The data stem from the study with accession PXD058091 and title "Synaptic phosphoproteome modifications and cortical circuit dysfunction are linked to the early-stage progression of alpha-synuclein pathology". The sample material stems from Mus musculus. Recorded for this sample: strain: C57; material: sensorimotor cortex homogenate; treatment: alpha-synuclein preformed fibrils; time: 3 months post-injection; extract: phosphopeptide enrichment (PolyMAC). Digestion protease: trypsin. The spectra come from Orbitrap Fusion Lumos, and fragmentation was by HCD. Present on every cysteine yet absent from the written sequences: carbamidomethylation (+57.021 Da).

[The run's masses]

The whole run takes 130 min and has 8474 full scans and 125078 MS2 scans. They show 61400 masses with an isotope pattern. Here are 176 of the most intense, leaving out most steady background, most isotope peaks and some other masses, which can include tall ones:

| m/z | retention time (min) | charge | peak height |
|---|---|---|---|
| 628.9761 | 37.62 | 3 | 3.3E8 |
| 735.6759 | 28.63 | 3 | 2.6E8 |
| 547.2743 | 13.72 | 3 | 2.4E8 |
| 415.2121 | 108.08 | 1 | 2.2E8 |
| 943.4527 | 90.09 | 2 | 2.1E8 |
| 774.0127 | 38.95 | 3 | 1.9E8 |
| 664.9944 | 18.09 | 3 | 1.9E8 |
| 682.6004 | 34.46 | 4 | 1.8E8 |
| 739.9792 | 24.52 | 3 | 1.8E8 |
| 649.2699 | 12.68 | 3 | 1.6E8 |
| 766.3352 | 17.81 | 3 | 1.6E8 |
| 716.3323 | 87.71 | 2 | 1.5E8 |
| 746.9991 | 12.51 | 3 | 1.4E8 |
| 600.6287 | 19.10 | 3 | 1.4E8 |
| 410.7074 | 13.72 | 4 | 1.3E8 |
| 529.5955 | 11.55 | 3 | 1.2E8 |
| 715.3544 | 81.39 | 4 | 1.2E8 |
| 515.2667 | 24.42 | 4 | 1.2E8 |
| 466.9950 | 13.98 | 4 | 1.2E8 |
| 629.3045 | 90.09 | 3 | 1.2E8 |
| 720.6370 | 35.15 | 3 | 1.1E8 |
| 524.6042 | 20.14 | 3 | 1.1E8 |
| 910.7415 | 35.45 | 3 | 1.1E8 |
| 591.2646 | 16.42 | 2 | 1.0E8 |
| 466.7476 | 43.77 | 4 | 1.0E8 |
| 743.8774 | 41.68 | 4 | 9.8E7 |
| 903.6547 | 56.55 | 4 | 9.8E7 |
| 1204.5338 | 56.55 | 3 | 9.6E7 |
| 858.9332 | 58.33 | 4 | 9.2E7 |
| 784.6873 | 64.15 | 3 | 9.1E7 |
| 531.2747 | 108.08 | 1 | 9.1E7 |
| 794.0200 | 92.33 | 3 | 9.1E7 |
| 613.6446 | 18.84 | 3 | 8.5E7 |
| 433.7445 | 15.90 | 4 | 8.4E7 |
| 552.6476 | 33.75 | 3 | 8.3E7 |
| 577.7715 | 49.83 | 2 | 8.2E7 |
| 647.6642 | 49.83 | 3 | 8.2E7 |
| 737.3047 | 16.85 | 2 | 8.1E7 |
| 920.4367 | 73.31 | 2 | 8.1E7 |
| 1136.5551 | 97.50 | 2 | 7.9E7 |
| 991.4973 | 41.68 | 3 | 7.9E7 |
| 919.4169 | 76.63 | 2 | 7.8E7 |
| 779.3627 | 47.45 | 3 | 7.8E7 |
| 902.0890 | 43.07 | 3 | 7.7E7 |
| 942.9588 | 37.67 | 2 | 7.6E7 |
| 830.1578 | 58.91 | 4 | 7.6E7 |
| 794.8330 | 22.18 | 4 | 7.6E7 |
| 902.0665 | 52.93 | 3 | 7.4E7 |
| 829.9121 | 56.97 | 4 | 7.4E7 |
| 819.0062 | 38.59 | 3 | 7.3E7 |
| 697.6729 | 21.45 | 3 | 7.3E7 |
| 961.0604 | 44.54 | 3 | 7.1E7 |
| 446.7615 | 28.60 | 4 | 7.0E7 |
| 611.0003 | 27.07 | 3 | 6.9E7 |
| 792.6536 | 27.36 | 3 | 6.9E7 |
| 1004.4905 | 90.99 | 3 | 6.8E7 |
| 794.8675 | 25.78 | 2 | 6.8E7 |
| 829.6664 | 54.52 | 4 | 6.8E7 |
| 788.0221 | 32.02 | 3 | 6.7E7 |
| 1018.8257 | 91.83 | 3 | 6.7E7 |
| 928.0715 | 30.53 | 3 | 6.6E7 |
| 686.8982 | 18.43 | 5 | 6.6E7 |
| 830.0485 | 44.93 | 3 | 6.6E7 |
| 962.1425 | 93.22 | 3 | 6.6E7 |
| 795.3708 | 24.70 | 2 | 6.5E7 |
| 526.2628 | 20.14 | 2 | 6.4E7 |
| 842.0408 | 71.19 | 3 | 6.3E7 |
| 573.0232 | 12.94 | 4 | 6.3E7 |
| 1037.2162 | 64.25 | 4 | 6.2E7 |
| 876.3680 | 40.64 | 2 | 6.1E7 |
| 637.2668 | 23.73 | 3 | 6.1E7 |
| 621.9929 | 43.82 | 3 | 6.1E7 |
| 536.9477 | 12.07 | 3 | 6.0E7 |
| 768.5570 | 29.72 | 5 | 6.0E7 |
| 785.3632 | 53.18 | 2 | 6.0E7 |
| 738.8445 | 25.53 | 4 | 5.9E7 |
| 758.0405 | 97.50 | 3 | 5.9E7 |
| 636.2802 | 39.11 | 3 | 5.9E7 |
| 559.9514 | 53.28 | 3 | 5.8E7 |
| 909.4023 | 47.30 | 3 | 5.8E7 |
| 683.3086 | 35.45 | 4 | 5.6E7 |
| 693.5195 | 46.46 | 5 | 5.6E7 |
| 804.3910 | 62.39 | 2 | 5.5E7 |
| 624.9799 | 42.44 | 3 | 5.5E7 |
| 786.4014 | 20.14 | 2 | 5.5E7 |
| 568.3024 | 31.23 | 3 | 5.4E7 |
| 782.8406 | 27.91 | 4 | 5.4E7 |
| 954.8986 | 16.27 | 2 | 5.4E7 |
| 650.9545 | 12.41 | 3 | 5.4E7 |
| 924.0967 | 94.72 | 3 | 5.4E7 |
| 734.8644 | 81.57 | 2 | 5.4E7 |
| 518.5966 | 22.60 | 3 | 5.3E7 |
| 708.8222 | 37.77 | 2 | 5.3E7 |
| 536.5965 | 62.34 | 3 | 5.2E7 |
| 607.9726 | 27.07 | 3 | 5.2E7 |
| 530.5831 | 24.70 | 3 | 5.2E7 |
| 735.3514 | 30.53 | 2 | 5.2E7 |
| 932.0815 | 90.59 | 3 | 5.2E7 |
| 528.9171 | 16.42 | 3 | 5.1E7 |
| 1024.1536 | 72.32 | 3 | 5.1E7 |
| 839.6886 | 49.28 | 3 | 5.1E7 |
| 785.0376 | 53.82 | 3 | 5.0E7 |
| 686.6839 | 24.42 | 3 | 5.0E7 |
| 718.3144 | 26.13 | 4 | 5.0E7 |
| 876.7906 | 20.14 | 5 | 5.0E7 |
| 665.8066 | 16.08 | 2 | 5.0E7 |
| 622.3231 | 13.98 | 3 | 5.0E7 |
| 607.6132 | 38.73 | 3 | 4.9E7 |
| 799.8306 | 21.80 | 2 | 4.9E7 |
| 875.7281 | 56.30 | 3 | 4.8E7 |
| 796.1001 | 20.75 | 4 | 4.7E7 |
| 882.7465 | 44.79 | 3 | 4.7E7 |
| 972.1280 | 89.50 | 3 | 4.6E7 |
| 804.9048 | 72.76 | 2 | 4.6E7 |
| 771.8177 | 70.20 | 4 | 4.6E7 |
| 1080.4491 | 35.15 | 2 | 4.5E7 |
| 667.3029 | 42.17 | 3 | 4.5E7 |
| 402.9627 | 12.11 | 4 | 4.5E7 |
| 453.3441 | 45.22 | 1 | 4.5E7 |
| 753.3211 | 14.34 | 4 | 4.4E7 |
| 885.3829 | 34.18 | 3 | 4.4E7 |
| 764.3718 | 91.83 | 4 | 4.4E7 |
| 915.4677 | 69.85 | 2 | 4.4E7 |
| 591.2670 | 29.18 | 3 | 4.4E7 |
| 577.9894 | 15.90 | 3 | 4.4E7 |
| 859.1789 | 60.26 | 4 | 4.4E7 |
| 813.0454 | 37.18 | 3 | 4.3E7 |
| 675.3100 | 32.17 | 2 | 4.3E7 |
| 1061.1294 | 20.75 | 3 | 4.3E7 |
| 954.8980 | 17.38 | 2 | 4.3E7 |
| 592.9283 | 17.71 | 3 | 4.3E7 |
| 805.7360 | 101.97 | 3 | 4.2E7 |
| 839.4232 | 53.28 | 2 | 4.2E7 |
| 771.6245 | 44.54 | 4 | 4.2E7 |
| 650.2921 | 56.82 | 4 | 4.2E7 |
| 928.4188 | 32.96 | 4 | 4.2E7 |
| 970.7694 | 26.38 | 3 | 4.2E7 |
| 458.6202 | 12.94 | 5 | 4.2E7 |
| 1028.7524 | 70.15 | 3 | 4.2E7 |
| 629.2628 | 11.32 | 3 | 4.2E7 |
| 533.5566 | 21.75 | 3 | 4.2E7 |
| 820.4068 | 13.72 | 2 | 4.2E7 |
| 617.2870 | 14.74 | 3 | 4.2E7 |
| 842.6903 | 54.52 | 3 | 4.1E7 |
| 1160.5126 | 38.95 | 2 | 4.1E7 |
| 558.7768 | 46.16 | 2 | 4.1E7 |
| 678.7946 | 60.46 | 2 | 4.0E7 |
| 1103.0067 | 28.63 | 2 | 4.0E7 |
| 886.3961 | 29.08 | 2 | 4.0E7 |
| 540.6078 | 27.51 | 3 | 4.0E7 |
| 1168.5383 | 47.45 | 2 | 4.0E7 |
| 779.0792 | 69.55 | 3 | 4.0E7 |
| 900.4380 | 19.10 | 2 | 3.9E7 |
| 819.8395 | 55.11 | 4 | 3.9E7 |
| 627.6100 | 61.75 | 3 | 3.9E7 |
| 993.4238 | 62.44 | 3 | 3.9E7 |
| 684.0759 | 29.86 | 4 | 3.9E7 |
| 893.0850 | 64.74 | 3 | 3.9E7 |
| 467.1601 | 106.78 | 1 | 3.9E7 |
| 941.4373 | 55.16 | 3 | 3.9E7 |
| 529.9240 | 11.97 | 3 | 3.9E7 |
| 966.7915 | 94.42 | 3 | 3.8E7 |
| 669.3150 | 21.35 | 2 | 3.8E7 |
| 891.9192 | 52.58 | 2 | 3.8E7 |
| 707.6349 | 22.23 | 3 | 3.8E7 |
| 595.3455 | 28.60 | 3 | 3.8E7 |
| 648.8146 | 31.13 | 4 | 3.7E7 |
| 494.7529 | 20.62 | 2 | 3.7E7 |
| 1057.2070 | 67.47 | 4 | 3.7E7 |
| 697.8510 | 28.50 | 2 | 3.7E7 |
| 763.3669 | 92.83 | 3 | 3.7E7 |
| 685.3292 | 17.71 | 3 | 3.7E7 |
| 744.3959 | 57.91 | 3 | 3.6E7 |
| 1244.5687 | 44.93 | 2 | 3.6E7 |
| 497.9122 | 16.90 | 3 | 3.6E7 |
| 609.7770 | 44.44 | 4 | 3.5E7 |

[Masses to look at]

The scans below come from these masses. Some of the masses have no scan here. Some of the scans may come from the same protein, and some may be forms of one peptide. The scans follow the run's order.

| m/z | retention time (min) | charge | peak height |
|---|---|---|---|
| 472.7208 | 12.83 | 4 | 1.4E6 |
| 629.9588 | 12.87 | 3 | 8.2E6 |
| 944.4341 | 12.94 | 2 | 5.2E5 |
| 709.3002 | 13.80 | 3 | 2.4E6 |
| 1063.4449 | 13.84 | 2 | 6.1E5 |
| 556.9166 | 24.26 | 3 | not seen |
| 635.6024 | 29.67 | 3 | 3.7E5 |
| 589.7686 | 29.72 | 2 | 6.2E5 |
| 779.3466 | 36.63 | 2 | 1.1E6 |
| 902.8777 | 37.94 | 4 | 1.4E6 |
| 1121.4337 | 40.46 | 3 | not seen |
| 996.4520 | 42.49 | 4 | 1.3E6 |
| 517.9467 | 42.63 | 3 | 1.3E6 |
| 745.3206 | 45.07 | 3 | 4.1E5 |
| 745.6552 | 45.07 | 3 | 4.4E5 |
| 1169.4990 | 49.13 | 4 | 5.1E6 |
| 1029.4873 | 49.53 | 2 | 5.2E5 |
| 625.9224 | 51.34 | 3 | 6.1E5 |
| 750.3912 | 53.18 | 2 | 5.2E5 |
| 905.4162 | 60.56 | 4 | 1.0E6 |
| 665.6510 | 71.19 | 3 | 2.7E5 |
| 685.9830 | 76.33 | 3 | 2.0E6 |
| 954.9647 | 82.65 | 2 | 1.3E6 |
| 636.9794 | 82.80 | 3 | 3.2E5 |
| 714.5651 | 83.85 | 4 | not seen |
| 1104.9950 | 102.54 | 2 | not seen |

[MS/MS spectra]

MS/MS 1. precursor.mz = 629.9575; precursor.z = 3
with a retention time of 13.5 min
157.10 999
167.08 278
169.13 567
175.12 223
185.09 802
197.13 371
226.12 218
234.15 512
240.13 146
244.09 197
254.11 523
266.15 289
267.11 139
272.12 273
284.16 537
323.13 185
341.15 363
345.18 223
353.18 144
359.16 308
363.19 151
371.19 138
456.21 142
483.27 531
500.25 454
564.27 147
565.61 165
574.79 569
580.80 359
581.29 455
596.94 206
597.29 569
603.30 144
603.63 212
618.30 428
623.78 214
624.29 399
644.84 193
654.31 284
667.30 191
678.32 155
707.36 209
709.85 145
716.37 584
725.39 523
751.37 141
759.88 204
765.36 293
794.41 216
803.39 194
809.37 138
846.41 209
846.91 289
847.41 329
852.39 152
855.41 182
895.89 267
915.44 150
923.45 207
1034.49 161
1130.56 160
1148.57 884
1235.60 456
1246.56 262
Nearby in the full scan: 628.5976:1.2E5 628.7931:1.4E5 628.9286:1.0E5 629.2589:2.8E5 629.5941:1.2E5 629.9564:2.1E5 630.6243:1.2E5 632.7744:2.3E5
Peak assignments: [(234.15, "y2 +SK"), (363.19, "y3 +E"), (500.25, "y4 +H"), (725.39, "y6 +PK"), (1246.56, "y10"), (623.78, "y10++"), (667.30, "y11++ +S"), (765.36, "y13++ +PV"), (852.39, "y15++ +SS"), (895.89, "y16++ +S"), (185.09, "b2 +PS"), (272.12, "b3 +S"), (359.16, "b4 +S"), (456.21, "b5 +P"), (345.18, "y3-H2O"), (794.41, "y7-H3PO4"), (923.45, "y8-H3PO4"), (1148.57, "y10-H3PO4"), (574.79, "y10-H3PO4++"), (1235.60, "y11-H3PO4"), (618.30, "y11-H3PO4++"), (716.37, "y13-H3PO4++"), (759.88, "y14-H3PO4++"), (803.39, "y15-H3PO4++"), (846.91, "y16-H3PO4++"), (167.08, "b2-H2O"), (254.11, "b3-H2O"), (341.15, "b4-H2O"), (157.10, "a2"), (597.29, "parent-H3PO4+++"), (624.29, "parent-NH3+++"), (169.13, "internal PV-CO"), (197.13, "internal PV"), (226.12, "internal PQ"), (266.15, "internal SPV-H2O"), (267.11, "internal HE"), (284.16, "internal SPV"), (371.19, "internal SSPV"), (847.41, "y16-H3PO4++ M+1")]
Candidates, best first:
#1 PSSSPVSPQES[Phospho]PKHESK (99%)
From: Sorbin and SH3 domain-containing protein 1 (Sorbs1, Q62417)

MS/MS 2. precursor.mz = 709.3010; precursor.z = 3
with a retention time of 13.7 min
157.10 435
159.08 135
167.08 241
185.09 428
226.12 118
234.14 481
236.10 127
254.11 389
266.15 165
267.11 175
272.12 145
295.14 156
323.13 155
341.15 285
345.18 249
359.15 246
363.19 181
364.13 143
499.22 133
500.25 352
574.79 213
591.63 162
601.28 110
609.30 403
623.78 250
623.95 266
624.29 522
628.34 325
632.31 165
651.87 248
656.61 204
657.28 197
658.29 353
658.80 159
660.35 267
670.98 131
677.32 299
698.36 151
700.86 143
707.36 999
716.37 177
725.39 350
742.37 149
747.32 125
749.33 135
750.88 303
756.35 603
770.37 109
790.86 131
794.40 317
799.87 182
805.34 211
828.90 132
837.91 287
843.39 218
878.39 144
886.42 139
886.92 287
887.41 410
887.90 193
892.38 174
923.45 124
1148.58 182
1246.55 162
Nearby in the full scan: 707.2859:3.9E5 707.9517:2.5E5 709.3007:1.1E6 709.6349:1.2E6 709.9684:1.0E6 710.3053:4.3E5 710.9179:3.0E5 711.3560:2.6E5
Relative to scan 1, the neutral mass is about 238.03 Da heavier. Shared peaks include scan 1's y2, y3, y4, y6, y10 and y10++.
Peak assignments: [(234.14, "y2 +SK"), (363.19, "y3 +E"), (500.25, "y4 +H"), (628.34, "y5 +K"), (725.39, "y6 +P"), (892.38, "y7 +S[Phospho]"), (1246.55, "y10 +PQE"), (623.78, "y10++"), (805.34, "y13++ +PVS[Phospho]"), (656.61, "y17+++"), (159.08, "b2 +GT"), (345.18, "y3-H2O"), (923.45, "y8-H3PO4"), (1148.58, "y10-H3PO4"), (574.79, "y10-H3PO4++"), (658.29, "y11-H3PO4++"), (756.35, "y13-H3PO4++"), (799.87, "y14-H3PO4++"), (843.39, "y15-H3PO4++"), (499.22, "b6-H2O"), (254.11, "internal PSS-H2O"), (272.12, "internal PSS"), (359.15, "internal PSSS"), (364.13, "internal PVS[Phospho]")]
Candidates, best first:
#1 GTPSSSPVS[Phospho]PQES[Phospho]PKHESK (99%)
From: Sorbin and SH3 domain-containing protein 1 (Sorbs1, Q62417)

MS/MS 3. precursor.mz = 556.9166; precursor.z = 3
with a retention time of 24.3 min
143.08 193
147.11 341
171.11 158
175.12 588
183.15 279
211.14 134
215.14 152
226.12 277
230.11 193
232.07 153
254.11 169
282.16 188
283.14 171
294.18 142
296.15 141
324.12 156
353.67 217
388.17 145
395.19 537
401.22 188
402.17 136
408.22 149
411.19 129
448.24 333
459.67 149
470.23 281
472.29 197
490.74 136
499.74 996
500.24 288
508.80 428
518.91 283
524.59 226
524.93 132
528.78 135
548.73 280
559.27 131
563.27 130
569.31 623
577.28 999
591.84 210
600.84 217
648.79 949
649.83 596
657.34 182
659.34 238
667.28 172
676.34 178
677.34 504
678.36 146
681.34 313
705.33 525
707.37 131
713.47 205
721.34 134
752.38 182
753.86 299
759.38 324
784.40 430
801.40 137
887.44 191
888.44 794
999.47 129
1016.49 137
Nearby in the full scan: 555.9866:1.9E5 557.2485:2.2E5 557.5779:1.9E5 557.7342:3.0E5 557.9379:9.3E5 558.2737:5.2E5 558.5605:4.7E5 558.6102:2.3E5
Peak assignments: [(147.11, "y1 +K"), (294.18, "y2 +F"), (408.22, "y3 +N"), (681.34, "y5 +CI"), (752.38, "y6 +A"), (490.74, "y8++ +NN"), (296.15, "b5-H3PO4++")]
Candidates, best first:
#1 RVHS[Phospho]ENNACINFK (90%)
From: Cyclin-dependent kinase 14 (Cdk14, O35495)

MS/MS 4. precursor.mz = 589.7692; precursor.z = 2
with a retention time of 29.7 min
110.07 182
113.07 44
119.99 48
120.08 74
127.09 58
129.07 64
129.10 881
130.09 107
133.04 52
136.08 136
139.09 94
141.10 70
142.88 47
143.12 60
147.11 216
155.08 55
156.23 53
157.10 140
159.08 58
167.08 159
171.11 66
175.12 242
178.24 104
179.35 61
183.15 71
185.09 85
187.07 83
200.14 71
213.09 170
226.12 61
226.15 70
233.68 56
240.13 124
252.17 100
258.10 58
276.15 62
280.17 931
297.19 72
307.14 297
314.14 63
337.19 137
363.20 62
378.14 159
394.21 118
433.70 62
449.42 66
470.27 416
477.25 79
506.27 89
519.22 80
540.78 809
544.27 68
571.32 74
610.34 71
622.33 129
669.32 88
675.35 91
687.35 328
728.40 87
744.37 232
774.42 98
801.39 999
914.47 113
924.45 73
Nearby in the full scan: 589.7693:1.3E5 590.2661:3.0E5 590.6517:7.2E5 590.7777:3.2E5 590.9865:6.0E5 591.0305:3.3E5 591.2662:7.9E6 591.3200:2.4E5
Peak assignments: [(147.11, "y1 +K"), (307.14, "y2 +C"), (687.35, "y6"), (744.37, "y7 +G"), (801.39, "y8 +G"), (914.47, "y9 +L"), (506.27, "y10++ +P"), (378.14, "b3 +S[Phospho]PL"), (129.10, "y1-H2O"), (130.09, "y1-NH3"), (167.08, "b2-H3PO4"), (280.17, "b3-H3PO4"), (337.19, "b4-H3PO4"), (394.21, "b5-H3PO4"), (675.35, "b8-H3PO4"), (540.78, "parent-H3PO4++"), (127.09, "internal GP-CO"), (143.12, "internal LG-CO"), (155.08, "internal GP"), (157.10, "internal PS-CO"), (171.11, "internal LG"), (185.09, "internal PS"), (133.04, "immonium C(cam)")]
Candidates, best first:
#1 S[Phospho]PLGGPPSVCK (99%)
From: 3',5'-cyclic-AMP phosphodiesterase 4A (Pde4a, O89084)

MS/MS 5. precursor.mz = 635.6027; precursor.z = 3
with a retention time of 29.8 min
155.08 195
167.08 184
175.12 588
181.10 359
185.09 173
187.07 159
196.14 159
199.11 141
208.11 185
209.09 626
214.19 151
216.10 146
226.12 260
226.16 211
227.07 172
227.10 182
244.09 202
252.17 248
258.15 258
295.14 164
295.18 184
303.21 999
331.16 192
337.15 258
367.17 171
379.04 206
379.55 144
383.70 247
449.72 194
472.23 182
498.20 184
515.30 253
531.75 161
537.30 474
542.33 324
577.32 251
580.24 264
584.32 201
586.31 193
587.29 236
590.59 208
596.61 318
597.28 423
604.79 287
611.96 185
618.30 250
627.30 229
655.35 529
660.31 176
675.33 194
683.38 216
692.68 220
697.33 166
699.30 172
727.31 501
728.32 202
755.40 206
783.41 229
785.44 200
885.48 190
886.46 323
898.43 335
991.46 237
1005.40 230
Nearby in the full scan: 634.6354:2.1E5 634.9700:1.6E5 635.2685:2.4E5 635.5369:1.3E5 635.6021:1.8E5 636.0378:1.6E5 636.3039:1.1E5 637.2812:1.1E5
Peak assignments: [(175.12, "y1 +R"), (303.21, "y2 +K"), (515.30, "y4 +PD"), (258.15, "y4++"), (580.24, "y9++"), (226.12, "b2 +QP"), (584.32, "y5-H3PO4"), (655.35, "y6-H3PO4"), (783.41, "y7-H3PO4"), (898.43, "y8-H3PO4"), (449.72, "y8-H3PO4++"), (604.79, "y10-H3PO4++"), (208.11, "b2-H2O"), (209.09, "b2-NH3"), (337.15, "b3-NH3"), (727.31, "b6-H2O"), (1005.40, "b8-H2O")]
Candidates, best first:
#1 QPQDEFYDQAS[Phospho]PDKR via the M+1 peak (35%)
#2 other (65%)
From: Protocadherin 9 (Pcdh9, F8VPK8), if the peptide is right

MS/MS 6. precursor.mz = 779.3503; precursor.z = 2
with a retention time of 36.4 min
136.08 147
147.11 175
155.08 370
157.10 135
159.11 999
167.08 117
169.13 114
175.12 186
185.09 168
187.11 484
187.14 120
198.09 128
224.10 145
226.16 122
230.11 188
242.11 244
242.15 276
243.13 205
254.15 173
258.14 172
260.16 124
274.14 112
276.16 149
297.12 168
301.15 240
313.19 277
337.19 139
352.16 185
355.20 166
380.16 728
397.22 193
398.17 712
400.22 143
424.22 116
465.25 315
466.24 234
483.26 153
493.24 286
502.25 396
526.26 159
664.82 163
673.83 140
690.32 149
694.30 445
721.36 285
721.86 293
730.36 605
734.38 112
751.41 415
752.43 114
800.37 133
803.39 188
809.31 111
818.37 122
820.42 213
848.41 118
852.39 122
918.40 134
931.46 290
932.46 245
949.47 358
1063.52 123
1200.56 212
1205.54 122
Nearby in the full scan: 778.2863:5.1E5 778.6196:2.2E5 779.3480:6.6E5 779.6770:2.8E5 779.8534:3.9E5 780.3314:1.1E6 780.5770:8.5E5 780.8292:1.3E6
Peak assignments: [(260.16, "y2 +QL"), (397.22, "y3 +H"), (526.26, "y4 +E"), (751.41, "y6 +PK"), (918.40, "y7 +S[Phospho]"), (297.12, "b4"), (398.17, "b5 +T"), (242.15, "y2-H2O"), (243.13, "y2-NH3"), (734.38, "y6-NH3"), (820.42, "y7-H3PO4"), (949.47, "y8-H3PO4"), (380.16, "b5-H2O"), (493.24, "b6-H2O"), (1200.56, "b12-H3PO4"), (664.82, "b13-H3PO4++"), (155.08, "a2"), (730.36, "parent-H3PO4++"), (337.19, "internal PKE-H2O"), (355.20, "internal PKE")]
Candidates, best first:
#1 [Gln->pyro-Glu]-QAGGTIES[Phospho]PKEHQL (99%)
From: Protocadherin 9 (Pcdh9, F8VPK8)

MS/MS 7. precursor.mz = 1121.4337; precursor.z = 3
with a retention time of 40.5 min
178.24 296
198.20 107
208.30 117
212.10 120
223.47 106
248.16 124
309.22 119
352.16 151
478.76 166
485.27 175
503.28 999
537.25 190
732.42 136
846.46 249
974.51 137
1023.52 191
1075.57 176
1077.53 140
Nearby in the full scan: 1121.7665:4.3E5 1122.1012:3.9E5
Peak assignments: [(248.16, "y2 +TK"), (503.28, "y5 +PSA"), (732.42, "y7 +TK"), (846.46, "y8 +N"), (974.51, "y9 +Q"), (1075.57, "y10 +T"), (485.27, "y5-H2O"), (478.76, "y9-H2O++"), (352.16, "b5-H2O"), (537.25, "b7-H2O"), (212.10, "internal GPG")]
Candidates, best first:
#1 GTGPGGQLQDLDCS[Phospho]S[Phospho]S[Phospho]DDEGATQNTKPSATK (15%)
#2 GT[Phospho]GPGGQLQDLDCSS[Phospho]S[Phospho]DDEGATQNTKPSATK (10%)
#3 GT[Phospho]GPGGQLQDLDCS[Phospho]SS[Phospho]DDEGATQNTKPSATK (10%)
#4 GT[Phospho]GPGGQLQDLDCS[Phospho]S[Phospho]SDDEGATQNTKPSATK (10%)
#5 other (55%)
Localization is not certain.
From: Signal recognition particle receptor subunit alpha (Srpra, Q9DBG7), if the peptide is right

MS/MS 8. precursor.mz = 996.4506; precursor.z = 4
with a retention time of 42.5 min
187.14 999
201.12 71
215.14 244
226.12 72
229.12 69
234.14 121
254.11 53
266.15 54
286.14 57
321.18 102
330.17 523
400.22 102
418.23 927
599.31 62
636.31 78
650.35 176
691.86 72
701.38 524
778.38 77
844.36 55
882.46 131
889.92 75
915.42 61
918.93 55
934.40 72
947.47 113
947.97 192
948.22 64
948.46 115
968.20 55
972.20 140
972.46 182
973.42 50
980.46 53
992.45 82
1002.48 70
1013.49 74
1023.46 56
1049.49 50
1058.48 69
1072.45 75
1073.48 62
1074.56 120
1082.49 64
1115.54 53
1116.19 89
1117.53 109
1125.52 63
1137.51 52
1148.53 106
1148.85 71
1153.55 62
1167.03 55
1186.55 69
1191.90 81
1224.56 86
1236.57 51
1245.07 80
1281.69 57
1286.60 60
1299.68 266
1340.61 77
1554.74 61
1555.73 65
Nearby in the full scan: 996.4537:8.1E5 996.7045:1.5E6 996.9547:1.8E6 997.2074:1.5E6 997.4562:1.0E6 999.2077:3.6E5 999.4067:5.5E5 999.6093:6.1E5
Peak assignments: [(234.14, "y2 +SK"), (321.18, "y3 +S"), (418.23, "y4 +P"), (701.38, "y7 +PSV"), (1299.68, "y13"), (650.35, "y13++"), (215.14, "b2 +TI"), (330.17, "b3 +D"), (1013.49, "b10"), (1286.60, "b13 +TGD"), (400.22, "y4-H2O"), (1281.69, "y13-H2O"), (691.86, "y14-H3PO4++"), (1153.55, "b12-H2O"), (1554.74, "b16-H3PO4"), (187.14, "a2"), (201.12, "internal ID-CO"), (226.12, "internal PQ"), (229.12, "internal ID"), (286.14, "internal DLG"), (599.31, "internal PQSSAK"), (1555.73, "b16-H3PO4 M+1")]
Candidates, best first:
#1 TIDLGAAAHYTGDKAS[Phospho]PDQNASTHT[Phospho]PQSSAKPSVPSSK (45%)
#2 TIDLGAAAHYTGDKASPDQNAS[Phospho]THT[Phospho]PQSSAKPSVPSSK (10%)
#3 TIDLGAAAHYTGDKAS[Phospho]PDQNAS[Phospho]THTPQSSAKPSVPSSK (10%)
#4 TIDLGAAAHYTGDKASPDQNAST[Phospho]HT[Phospho]PQSSAKPSVPSSK (5%)
#5 other (30%)
Localization is not certain.
From: Clathrin interactor 1 (Clint1, Q99KN9), if the peptide is right

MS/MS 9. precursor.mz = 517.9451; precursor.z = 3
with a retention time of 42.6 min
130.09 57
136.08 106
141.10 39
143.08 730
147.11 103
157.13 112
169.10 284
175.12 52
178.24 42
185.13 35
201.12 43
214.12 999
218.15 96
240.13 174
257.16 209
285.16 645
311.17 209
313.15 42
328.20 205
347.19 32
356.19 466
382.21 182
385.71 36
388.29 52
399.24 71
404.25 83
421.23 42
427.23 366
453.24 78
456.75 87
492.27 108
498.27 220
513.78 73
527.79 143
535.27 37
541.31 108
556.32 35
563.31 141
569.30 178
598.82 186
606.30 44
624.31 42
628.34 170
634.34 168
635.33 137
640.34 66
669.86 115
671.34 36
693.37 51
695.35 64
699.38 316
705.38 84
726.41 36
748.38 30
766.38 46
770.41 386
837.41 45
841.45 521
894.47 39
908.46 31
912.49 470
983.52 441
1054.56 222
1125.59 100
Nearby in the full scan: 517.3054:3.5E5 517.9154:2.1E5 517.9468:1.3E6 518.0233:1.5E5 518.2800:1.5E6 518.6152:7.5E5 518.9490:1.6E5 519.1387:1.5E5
Peak assignments: [(175.12, "y1 +R"), (912.49, "y9"), (456.75, "y9++"), (983.52, "y10 +A"), (492.27, "y10++"), (1054.56, "y11 +A"), (527.79, "y11++"), (1125.59, "y12 +A"), (563.31, "y12++"), (598.82, "y13++ +A"), (634.34, "y14++ +A"), (669.86, "y15++ +A"), (705.38, "y16++ +A"), (143.08, "b2 +AA"), (214.12, "b3 +A"), (285.16, "b4 +A"), (356.19, "b5 +A"), (427.23, "b6 +A"), (498.27, "b7 +A"), (569.30, "b8 +A"), (640.34, "b9 +A"), (894.47, "y9-H2O"), (257.16, "a4"), (328.20, "a5"), (541.31, "a8"), (141.10, "internal AP-CO"), (169.10, "internal AP"), (240.13, "internal APA")]
Candidates, best first:
#1 AAAAAAAAASAPAAPRSR (90%)
From: E3 ubiquitin-protein ligase ZNRF2 (Znrf2, Q71FD5)

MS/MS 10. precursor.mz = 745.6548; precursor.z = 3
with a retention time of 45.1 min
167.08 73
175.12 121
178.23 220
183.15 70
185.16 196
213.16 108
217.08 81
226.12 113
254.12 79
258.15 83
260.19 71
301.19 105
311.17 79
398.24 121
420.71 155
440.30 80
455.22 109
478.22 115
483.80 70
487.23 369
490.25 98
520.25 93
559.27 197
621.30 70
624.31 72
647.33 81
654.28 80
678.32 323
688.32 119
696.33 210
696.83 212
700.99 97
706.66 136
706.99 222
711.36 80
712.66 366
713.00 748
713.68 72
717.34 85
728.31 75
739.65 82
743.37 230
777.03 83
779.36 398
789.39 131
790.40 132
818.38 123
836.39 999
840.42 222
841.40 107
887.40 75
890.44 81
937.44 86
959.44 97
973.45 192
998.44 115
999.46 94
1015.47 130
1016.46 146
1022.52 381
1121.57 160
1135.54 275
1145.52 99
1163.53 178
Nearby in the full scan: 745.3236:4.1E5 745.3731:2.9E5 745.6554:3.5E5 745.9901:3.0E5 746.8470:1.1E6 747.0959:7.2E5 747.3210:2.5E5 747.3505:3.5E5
Peak assignments: [(175.12, "y1 +R"), (520.25, "y6"), (621.30, "y7 +T"), (678.32, "y8 +G"), (779.36, "y9 +T"), (836.39, "y10 +G"), (973.45, "y11 +H"), (487.23, "y11++"), (490.25, "b4"), (818.38, "y10-H2O"), (478.22, "y11-H2O++"), (559.27, "b5-H3PO4"), (1016.46, "b9-H3PO4"), (1163.53, "b10-H3PO4"), (712.66, "parent-H3PO4+++"), (739.65, "parent-NH3+++"), (713.00, "parent-H3PO4+++ M+1")]
Candidates, best first:
#1 TTRMS[Phospho]WPSSFHGTGTGGGSSR via the M+1 peak (75%)
#2 T[Phospho]TRMSWPSSFHGTGTGGGSSR via the M+1 peak (10%)
#3 TTRMSWPS[Phospho]SFHGTGTGGGSSR via the M+1 peak (10%)
Localization is not certain.
From: 3',5'-cyclic-AMP phosphodiesterase 4A (Pde4a, O89084)

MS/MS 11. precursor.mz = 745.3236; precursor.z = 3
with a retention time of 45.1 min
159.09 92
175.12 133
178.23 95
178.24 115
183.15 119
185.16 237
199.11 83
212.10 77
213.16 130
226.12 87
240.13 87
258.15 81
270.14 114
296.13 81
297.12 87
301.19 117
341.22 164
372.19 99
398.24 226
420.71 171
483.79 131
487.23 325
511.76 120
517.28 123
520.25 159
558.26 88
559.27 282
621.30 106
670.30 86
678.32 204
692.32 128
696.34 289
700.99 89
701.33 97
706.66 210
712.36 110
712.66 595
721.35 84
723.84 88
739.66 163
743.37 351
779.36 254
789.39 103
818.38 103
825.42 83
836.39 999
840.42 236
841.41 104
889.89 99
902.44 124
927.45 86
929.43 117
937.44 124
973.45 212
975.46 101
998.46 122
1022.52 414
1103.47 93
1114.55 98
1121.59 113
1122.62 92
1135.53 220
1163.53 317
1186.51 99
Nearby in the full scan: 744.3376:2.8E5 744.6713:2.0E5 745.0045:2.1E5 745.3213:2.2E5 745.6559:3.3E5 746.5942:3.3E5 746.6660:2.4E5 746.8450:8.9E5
Peak assignments: [(175.12, "y1 +R"), (520.25, "y6"), (621.30, "y7 +T"), (678.32, "y8 +G"), (779.36, "y9 +T"), (836.39, "y10 +G"), (973.45, "y11 +H"), (487.23, "y11++"), (818.38, "y10-H2O"), (1103.47, "y12-NH3"), (559.27, "b5-H3PO4"), (929.43, "b8-H3PO4"), (1163.53, "b10-H3PO4"), (712.66, "parent-H3PO4+++"), (739.66, "parent-NH3+++"), (159.09, "immonium W")]
Candidates, best first:
#1 TTRMS[Phospho]WPSSFHGTGTGGGSSR (35%)
#2 TTRMSWPS[Phospho]SFHGTGTGGGSSR (25%)
#3 T[Phospho]TRMSWPSSFHGTGTGGGSSR (15%)
#4 TT[Phospho]RMSWPSSFHGTGTGGGSSR (10%)
#5 other (15%)
Localization is not certain.
From: 3',5'-cyclic-AMP phosphodiesterase 4A (Pde4a, O89084), if the peptide is right

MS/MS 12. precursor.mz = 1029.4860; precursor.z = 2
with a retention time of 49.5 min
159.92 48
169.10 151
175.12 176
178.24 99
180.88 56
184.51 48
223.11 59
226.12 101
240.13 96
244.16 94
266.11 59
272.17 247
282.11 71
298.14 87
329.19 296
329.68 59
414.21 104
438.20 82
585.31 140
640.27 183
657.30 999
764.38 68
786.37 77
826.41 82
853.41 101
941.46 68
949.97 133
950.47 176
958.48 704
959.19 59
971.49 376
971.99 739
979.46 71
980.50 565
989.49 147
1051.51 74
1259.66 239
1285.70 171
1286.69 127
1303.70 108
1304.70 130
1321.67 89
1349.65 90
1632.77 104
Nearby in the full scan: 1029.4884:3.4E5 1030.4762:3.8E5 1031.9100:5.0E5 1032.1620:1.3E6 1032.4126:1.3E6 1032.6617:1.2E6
Peak assignments: [(175.12, "y1 +R"), (329.19, "y3 +PG"), (414.21, "b4"), (657.30, "b6 +QD"), (853.41, "b8 +PV"), (950.47, "b9 +P"), (1051.51, "b10 +T"), (1303.70, "y13-H3PO4"), (640.27, "b6-NH3"), (980.50, "parent-H3PO4++"), (298.14, "internal PAE"), (1304.70, "y13-H3PO4 M+1")]
Candidates, best first:
#1 RAGEQDPVPTPAELTS[Phospho]PGR (70%)
#2 RAGEQDPVPTPAELT[Phospho]SPGR (15%)
#3 other (15%)
Localization is not certain.
From: Sorbin and SH3 domain-containing protein 1 (Sorbs1, Q62417)

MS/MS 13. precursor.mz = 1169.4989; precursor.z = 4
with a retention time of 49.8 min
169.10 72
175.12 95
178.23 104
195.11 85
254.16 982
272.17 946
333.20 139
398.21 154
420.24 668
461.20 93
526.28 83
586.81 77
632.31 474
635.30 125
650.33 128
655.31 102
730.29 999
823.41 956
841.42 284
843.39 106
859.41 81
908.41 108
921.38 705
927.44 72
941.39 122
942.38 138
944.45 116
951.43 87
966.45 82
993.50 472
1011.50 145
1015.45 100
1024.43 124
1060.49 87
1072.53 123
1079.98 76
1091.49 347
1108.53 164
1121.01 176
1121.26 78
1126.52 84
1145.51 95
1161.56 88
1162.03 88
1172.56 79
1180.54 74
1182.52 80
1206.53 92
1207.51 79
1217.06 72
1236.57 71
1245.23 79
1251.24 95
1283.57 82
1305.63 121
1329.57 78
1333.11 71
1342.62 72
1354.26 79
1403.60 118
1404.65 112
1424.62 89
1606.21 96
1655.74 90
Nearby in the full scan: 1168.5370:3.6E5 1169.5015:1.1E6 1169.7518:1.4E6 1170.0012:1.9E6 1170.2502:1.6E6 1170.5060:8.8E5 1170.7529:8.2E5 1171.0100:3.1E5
Peak assignments: none
Candidates, best first: no confident match

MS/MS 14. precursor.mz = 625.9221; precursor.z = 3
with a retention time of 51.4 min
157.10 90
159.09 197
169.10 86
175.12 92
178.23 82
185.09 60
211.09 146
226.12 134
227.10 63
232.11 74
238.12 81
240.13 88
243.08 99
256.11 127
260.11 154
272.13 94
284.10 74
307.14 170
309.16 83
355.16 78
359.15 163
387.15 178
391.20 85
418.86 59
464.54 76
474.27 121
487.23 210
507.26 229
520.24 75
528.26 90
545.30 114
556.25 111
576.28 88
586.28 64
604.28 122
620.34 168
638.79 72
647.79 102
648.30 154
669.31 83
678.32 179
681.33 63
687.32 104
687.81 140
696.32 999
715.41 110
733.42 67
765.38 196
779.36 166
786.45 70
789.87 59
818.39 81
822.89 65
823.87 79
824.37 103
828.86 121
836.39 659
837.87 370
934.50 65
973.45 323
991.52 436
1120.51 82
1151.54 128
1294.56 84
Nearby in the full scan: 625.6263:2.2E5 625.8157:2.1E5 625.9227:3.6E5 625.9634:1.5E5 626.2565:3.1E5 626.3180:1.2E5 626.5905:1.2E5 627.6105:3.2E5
Peak assignments: [(175.12, "y1 +R"), (520.24, "y6"), (678.32, "y8 +GT"), (779.36, "y9 +T"), (836.39, "y10 +G"), (973.45, "y11 +H"), (487.23, "y11++"), (1120.51, "y12 +F"), (604.28, "y13++ +S"), (647.79, "y14++ +S"), (696.32, "y15++ +P"), (638.79, "y14-H2O++"), (687.32, "y15-H2O++"), (823.87, "y17-H3PO4++"), (387.15, "b3-H3PO4"), (157.10, "internal PS-CO"), (185.09, "internal PS"), (272.13, "internal PSS"), (556.25, "internal PSSFH"), (159.09, "immonium W"), (648.30, "y14++ M+1"), (824.37, "y17-H3PO4++ M+1")]
Candidates, best first:
#1 MS[Phospho]WPSSFHGTGTGGGSSR (98%)
From: 3',5'-cyclic-AMP phosphodiesterase 4A (Pde4a, O89084)

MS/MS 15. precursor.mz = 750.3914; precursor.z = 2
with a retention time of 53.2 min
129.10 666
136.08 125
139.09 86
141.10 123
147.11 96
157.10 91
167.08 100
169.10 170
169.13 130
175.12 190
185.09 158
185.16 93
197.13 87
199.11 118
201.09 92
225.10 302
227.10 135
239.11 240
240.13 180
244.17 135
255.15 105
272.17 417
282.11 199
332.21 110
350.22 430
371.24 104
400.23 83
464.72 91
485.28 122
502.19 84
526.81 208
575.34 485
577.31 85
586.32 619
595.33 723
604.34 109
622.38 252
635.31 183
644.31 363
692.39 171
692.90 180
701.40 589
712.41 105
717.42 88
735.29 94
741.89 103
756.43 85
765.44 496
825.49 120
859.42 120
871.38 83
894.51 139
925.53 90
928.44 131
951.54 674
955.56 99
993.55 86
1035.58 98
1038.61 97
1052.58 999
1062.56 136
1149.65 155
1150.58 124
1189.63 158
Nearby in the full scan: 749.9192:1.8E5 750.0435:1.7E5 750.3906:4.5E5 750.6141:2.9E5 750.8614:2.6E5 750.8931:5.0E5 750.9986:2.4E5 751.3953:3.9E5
Peak assignments: [(175.12, "y1 +R"), (272.17, "y2 +P"), (371.24, "y3 +V"), (485.28, "y4 +N"), (712.41, "y6 +NI"), (825.49, "y7 +L"), (644.31, "y11++"), (350.22, "b3 +LVH"), (255.15, "y2-NH3"), (894.51, "y8-H3PO4"), (951.54, "y9-H3PO4"), (1052.58, "y10-H3PO4"), (1189.63, "y11-H3PO4"), (595.33, "y11-H3PO4++"), (635.31, "y11-H2O++"), (332.21, "b3-H2O"), (577.31, "b6-H3PO4"), (185.16, "a2"), (701.40, "parent-H3PO4++"), (169.13, "internal VP-CO"), (197.13, "internal VP"), (239.11, "internal HT")]
Candidates, best first:
#1 LVHTGS[Phospho]LNINVPR (99%)
From: 3',5'-cyclic-AMP phosphodiesterase 4A (Pde4a, O89084)

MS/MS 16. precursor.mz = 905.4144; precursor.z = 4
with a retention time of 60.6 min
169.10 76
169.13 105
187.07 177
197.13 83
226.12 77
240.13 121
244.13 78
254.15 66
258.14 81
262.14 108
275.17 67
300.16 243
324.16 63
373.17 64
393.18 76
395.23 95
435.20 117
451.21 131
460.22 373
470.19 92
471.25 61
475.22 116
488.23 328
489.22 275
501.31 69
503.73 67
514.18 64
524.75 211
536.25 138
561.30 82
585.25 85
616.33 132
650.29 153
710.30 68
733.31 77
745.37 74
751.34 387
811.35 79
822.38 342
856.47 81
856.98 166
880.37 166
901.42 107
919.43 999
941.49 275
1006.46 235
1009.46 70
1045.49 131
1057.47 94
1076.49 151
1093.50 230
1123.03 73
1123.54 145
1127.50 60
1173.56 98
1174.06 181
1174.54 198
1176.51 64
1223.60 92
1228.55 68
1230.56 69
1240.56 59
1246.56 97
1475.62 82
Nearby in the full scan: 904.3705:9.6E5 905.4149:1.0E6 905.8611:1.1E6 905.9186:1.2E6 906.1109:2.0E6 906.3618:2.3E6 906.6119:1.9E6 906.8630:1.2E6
Peak assignments: [(262.14, "y2 +DK"), (488.23, "y4 +PE"), (616.33, "y5 +K"), (745.37, "y6 +E"), (941.49, "y8 +PV"), (471.25, "y8++"), (1230.56, "y10 +CE"), (1009.46, "y17++"), (1123.03, "y20++ +GVA"), (1173.56, "y21++ +T"), (373.17, "b3 +[Acetyl]-SDK"), (585.25, "b5 +DP"), (811.35, "b7 +PE"), (244.13, "y2-H2O"), (300.16, "y5-NH3++"), (470.19, "b4-H2O"), (880.37, "b8-H3PO4"), (489.22, "b9-H3PO4++"), (1076.49, "b10-H3PO4"), (240.13, "internal VTG-H2O"), (258.14, "internal VTG"), (324.16, "internal PPE"), (1123.54, "y20++ M+1"), (1174.06, "y21++ M+1")]
Candidates, best first:
#1 [Acetyl]-SDKDPPES[Phospho]PVVTGVASTLKDENCEPVEKPEDK (90%)
From: Protein FAM114A2 (Fam114a2, Q8VE88)

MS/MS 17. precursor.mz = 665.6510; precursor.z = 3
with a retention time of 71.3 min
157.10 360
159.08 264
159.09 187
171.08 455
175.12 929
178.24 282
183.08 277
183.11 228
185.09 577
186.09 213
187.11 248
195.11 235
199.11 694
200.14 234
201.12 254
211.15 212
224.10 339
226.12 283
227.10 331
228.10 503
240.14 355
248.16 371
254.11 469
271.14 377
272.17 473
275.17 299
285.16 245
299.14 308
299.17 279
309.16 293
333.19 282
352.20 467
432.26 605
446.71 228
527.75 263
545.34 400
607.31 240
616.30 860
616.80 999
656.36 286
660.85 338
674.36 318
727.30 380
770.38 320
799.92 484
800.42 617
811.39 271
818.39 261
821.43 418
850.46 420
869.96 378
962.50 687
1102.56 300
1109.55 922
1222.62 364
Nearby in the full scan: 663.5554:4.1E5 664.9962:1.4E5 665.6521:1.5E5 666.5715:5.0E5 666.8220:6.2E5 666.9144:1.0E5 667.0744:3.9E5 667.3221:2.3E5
Peak assignments: [(175.12, "y1 +R"), (333.19, "y3 +SA"), (432.26, "y4 +V"), (545.34, "y5 +L"), (962.50, "y9"), (1109.55, "y10 +F"), (1222.62, "y11 +L"), (799.92, "y15++"), (159.08, "b2 +SA"), (656.36, "y6-NH3"), (869.96, "y17-H3PO4++"), (228.10, "b3-H3PO4"), (299.14, "b4-H3PO4"), (240.14, "internal APA"), (800.42, "y15++ M+1")]
Candidates, best first:
#1 SAS[Phospho]APAAHLFDSSQLVSAR (95%)
From: Junction-mediating and -regulatory protein (Jmy, Q9QXM1)

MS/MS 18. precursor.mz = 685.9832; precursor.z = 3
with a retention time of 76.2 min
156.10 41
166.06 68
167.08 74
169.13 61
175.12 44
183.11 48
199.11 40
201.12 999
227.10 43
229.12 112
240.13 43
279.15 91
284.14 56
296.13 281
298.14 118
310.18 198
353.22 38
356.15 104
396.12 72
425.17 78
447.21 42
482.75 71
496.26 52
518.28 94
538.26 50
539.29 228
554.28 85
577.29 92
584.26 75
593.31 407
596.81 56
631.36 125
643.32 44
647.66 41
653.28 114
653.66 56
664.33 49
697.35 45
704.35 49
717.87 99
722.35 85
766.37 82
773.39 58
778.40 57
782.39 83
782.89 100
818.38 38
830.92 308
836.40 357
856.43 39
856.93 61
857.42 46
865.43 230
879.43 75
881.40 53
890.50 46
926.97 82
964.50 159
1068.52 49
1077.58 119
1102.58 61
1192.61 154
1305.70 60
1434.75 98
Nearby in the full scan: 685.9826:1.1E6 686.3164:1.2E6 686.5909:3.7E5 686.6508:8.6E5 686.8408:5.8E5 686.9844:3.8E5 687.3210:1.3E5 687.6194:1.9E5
Peak assignments: [(310.18, "y2 +YK"), (496.26, "y3 +W"), (593.31, "y4 +P"), (722.35, "y5 +E"), (836.40, "y6 +N"), (964.50, "y7 +K"), (482.75, "y7++"), (1077.58, "y8 +L"), (539.29, "y8++"), (1192.61, "y9 +D"), (596.81, "y9++"), (1305.70, "y10 +I"), (1434.75, "y11 +E"), (717.87, "y11++"), (782.39, "y12++ +E"), (830.92, "y13++ +P"), (554.28, "y13+++"), (229.12, "b2 +DI"), (396.12, "b3 +S[Phospho]"), (704.35, "y5-H2O"), (818.38, "y6-H2O"), (773.39, "y12-H2O++"), (865.43, "y14-H3PO4++"), (298.14, "b3-H3PO4"), (653.28, "b6-H3PO4"), (766.37, "b7-H3PO4"), (881.40, "b8-H3PO4"), (201.12, "a2"), (199.11, "internal PE-CO"), (227.10, "internal PE"), (284.14, "internal PW"), (356.15, "internal PEE"), (447.21, "internal PWY"), (584.26, "internal PEEID"), (697.35, "internal PEEIDL"), (782.89, "y12++ M+1")]
Candidates, best first:
#1 DIS[Phospho]PEEIDLKNEPWYK (99%)
From: Sorbin and SH3 domain-containing protein 1 (Sorbs1, Q62417)

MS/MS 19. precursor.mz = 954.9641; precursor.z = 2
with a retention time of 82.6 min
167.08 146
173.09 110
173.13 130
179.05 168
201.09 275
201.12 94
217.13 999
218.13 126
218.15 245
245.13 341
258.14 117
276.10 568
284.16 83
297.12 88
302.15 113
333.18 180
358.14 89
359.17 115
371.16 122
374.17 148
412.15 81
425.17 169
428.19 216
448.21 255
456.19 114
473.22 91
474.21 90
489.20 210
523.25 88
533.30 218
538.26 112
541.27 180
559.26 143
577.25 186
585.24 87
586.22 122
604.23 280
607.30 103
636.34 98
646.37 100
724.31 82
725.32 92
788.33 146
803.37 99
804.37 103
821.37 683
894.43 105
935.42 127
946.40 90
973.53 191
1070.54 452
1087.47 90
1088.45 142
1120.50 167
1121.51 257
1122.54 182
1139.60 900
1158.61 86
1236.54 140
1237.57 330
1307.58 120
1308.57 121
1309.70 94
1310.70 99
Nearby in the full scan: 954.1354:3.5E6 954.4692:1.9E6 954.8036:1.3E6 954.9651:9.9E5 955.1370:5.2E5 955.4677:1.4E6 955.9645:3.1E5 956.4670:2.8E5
Peak assignments: [(533.30, "y5"), (646.37, "y6 +I"), (973.53, "y9 +PTE"), (1237.57, "y11 +PS[Phospho]"), (201.09, "b2 +AE"), (559.26, "b6"), (1139.60, "y11-H3PO4"), (1309.70, "y13-H3PO4"), (371.16, "b4-H2O"), (541.27, "b6-H2O"), (173.09, "a2"), (258.14, "internal SLG"), (1310.70, "y13-H3PO4 M+1")]
Candidates, best first:
#1 AETSLGIPS[Phospho]PTEISAEVK (90%)
From: Protein FAM114A2 (Fam114a2, Q8VE88)

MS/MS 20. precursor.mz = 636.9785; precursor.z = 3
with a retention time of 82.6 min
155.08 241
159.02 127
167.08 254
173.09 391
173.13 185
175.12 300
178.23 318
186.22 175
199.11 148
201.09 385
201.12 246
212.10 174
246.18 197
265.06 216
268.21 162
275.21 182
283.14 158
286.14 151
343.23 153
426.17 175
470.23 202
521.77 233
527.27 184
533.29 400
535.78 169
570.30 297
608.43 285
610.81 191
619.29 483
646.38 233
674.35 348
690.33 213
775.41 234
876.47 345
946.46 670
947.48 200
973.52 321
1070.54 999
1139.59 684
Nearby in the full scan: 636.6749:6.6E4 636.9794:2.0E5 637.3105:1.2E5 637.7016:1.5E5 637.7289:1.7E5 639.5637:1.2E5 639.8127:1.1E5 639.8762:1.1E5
The same neutral mass as scan 19, in a different charge state and at about the same time. Recurring here: scan 19's b2, y5, y6 and y9.
Peak assignments: [(246.18, "y2 +VK"), (533.29, "y5 +SAE"), (646.38, "y6 +I"), (775.41, "y7 +E"), (876.47, "y8 +T"), (973.52, "y9 +P"), (619.29, "y11++ +PS[Phospho]"), (201.09, "b2 +AE"), (521.77, "y10-H3PO4++"), (1139.59, "y11-H3PO4"), (570.30, "y11-H3PO4++"), (173.09, "a2")]
Candidates, best first:
#1 AETSLGIPS[Phospho]PTEISAEVK (99%)
From: Protein FAM114A2 (Fam114a2, Q8VE88)

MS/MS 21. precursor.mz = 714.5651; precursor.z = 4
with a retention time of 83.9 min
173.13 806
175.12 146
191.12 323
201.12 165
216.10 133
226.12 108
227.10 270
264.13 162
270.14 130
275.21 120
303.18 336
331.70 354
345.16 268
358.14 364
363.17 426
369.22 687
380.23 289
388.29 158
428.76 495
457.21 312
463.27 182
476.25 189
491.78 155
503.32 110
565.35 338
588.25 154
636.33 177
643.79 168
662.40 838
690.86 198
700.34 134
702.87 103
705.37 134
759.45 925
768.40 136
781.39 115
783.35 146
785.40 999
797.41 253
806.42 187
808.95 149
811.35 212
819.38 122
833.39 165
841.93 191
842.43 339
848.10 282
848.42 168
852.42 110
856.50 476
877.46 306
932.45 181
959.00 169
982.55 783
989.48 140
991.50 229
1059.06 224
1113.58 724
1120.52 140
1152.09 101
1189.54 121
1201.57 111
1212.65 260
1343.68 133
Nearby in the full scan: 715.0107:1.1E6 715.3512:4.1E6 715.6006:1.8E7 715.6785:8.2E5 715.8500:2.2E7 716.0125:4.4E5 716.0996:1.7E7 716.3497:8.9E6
Peak assignments: [(175.12, "y1 +R"), (303.18, "y2 +Q"), (781.39, "y6"), (852.42, "y7 +A"), (989.48, "y8 +H"), (643.79, "y10++ +CH"), (700.34, "y11++ +L"), (785.40, "y13++ +GL"), (841.93, "y14++ +L"), (1120.52, "y19-H3PO4++"), (191.12, "a2"), (842.43, "y14++ M+1")]
Candidates, best first:
#1 AFEGLDS[Phospho]DEELGLLCHHASYLDQR (90%)
From: Signal-induced proliferation-associated 1-like protein 2 (Sipa1l2, Q80TE4)

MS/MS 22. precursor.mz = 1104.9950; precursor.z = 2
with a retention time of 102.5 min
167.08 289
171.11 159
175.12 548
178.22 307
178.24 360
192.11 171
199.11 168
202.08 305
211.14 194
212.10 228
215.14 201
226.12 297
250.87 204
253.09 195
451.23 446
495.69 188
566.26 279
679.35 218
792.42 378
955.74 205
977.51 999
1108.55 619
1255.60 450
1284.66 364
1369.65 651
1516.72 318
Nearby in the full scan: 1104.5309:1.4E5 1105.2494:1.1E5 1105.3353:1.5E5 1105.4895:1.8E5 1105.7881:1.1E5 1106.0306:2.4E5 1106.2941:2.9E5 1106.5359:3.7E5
Peak assignments: [(175.12, "y1 +R"), (451.23, "y3 +FE"), (566.26, "y4 +D"), (679.35, "y5 +L"), (792.42, "y6 +L"), (977.51, "y8 +GQ"), (1108.55, "y9 +M"), (1255.60, "y10 +F"), (1369.65, "y11 +N"), (1516.72, "y12 +F"), (202.08, "b2 +SN"), (212.10, "internal PN")]
Candidates, best first:
#1 SNIS[Phospho]PNFNFMGQLLDFER (98%)
From: Dual specificity protein phosphatase 7 (Dusp7, Q91Z46) (or a close relative)

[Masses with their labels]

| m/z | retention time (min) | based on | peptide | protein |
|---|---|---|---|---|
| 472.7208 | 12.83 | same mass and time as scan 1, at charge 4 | PSSSPVSPQES[Phospho]PKHESK | Sorbs1 |
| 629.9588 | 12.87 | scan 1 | PSSSPVSPQES[Phospho]PKHESK | Sorbs1 |
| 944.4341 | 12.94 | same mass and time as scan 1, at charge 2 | PSSSPVSPQES[Phospho]PKHESK | Sorbs1 |
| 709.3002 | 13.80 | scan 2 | GTPSSSPVS[Phospho]PQES[Phospho]PKHESK | Sorbs1 |
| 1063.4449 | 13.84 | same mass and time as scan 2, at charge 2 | GTPSSSPVS[Phospho]PQES[Phospho]PKHESK | Sorbs1 |
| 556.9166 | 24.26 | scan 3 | RVHS[Phospho]ENNACINFK | Cdk14 |
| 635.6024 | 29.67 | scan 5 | QPQDEFYDQAS[Phospho]PDKR via the M+1 peak (only a guess) | Pcdh9, if the peptide is right |
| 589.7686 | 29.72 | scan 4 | S[Phospho]PLGGPPSVCK | Pde4a |
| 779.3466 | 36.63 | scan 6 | [Gln->pyro-Glu]-QAGGTIES[Phospho]PKEHQL | Pcdh9 |
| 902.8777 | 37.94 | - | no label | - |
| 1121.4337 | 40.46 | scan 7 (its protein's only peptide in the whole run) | GTGPGGQLQDLDCS[Phospho]S[Phospho]S[Phospho]DDEGATQNTKPSATK (only a guess) | Srpra, if the peptide is right (rests on one peptide) |
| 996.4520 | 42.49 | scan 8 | TIDLGAAAHYTGDKAS[Phospho]PDQNASTHT[Phospho]PQSSAKPSVPSSK (only a guess) | Clint1, if the peptide is right |
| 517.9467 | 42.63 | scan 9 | AAAAAAAAASAPAAPRSR | Znrf2 |
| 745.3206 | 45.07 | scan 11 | TTRMS[Phospho]WPSSFHGTGTGGGSSR (only a guess) | Pde4a, if the peptide is right |
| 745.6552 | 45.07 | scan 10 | TTRMS[Phospho]WPSSFHGTGTGGGSSR via the M+1 peak (site uncertain) | Pde4a |
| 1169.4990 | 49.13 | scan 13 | no label | - |
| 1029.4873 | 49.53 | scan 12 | RAGEQDPVPTPAELTS[Phospho]PGR (site uncertain) | Sorbs1 |
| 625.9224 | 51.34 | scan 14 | MS[Phospho]WPSSFHGTGTGGGSSR | Pde4a |
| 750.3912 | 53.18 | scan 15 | LVHTGS[Phospho]LNINVPR | Pde4a |
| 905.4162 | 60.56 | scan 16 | [Acetyl]-SDKDPPES[Phospho]PVVTGVASTLKDENCEPVEKPEDK | Fam114a2 |
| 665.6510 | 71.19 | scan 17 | SAS[Phospho]APAAHLFDSSQLVSAR | Jmy |
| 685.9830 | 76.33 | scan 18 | DIS[Phospho]PEEIDLKNEPWYK | Sorbs1 |
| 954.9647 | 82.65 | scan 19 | AETSLGIPS[Phospho]PTEISAEVK | Fam114a2 |
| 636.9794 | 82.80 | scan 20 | AETSLGIPS[Phospho]PTEISAEVK | Fam114a2 |
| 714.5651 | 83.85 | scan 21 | AFEGLDS[Phospho]DEELGLLCHHASYLDQR | Sipa1l2 |
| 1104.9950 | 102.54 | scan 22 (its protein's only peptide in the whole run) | SNIS[Phospho]PNFNFMGQLLDFER | Dusp7 (or a close relative) (rests on one peptide) |

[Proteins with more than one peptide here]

- Scans 1, 2, 12 and 18: 4 peptides of Sorbin and SH3 domain-containing protein 1 (Sorbs1, Q62417). These scans cover residues 50-68, 170-188 and 343-358 of its 1290 residues.
- Scans 4, 10, 14 and 15: 4 peptides of 3',5'-cyclic-AMP phosphodiesterase 4A (Pde4a, O89084). These scans cover residues 81-101, 204-214 and 328-340 of its 844 residues. Scan 11 may belong here too.
- Scans 16, 19 and 20: 2 peptides of Protein FAM114A2 (Fam114a2, Q8VE88). These scans cover residues 2-33 and 111-128 of its 497 residues.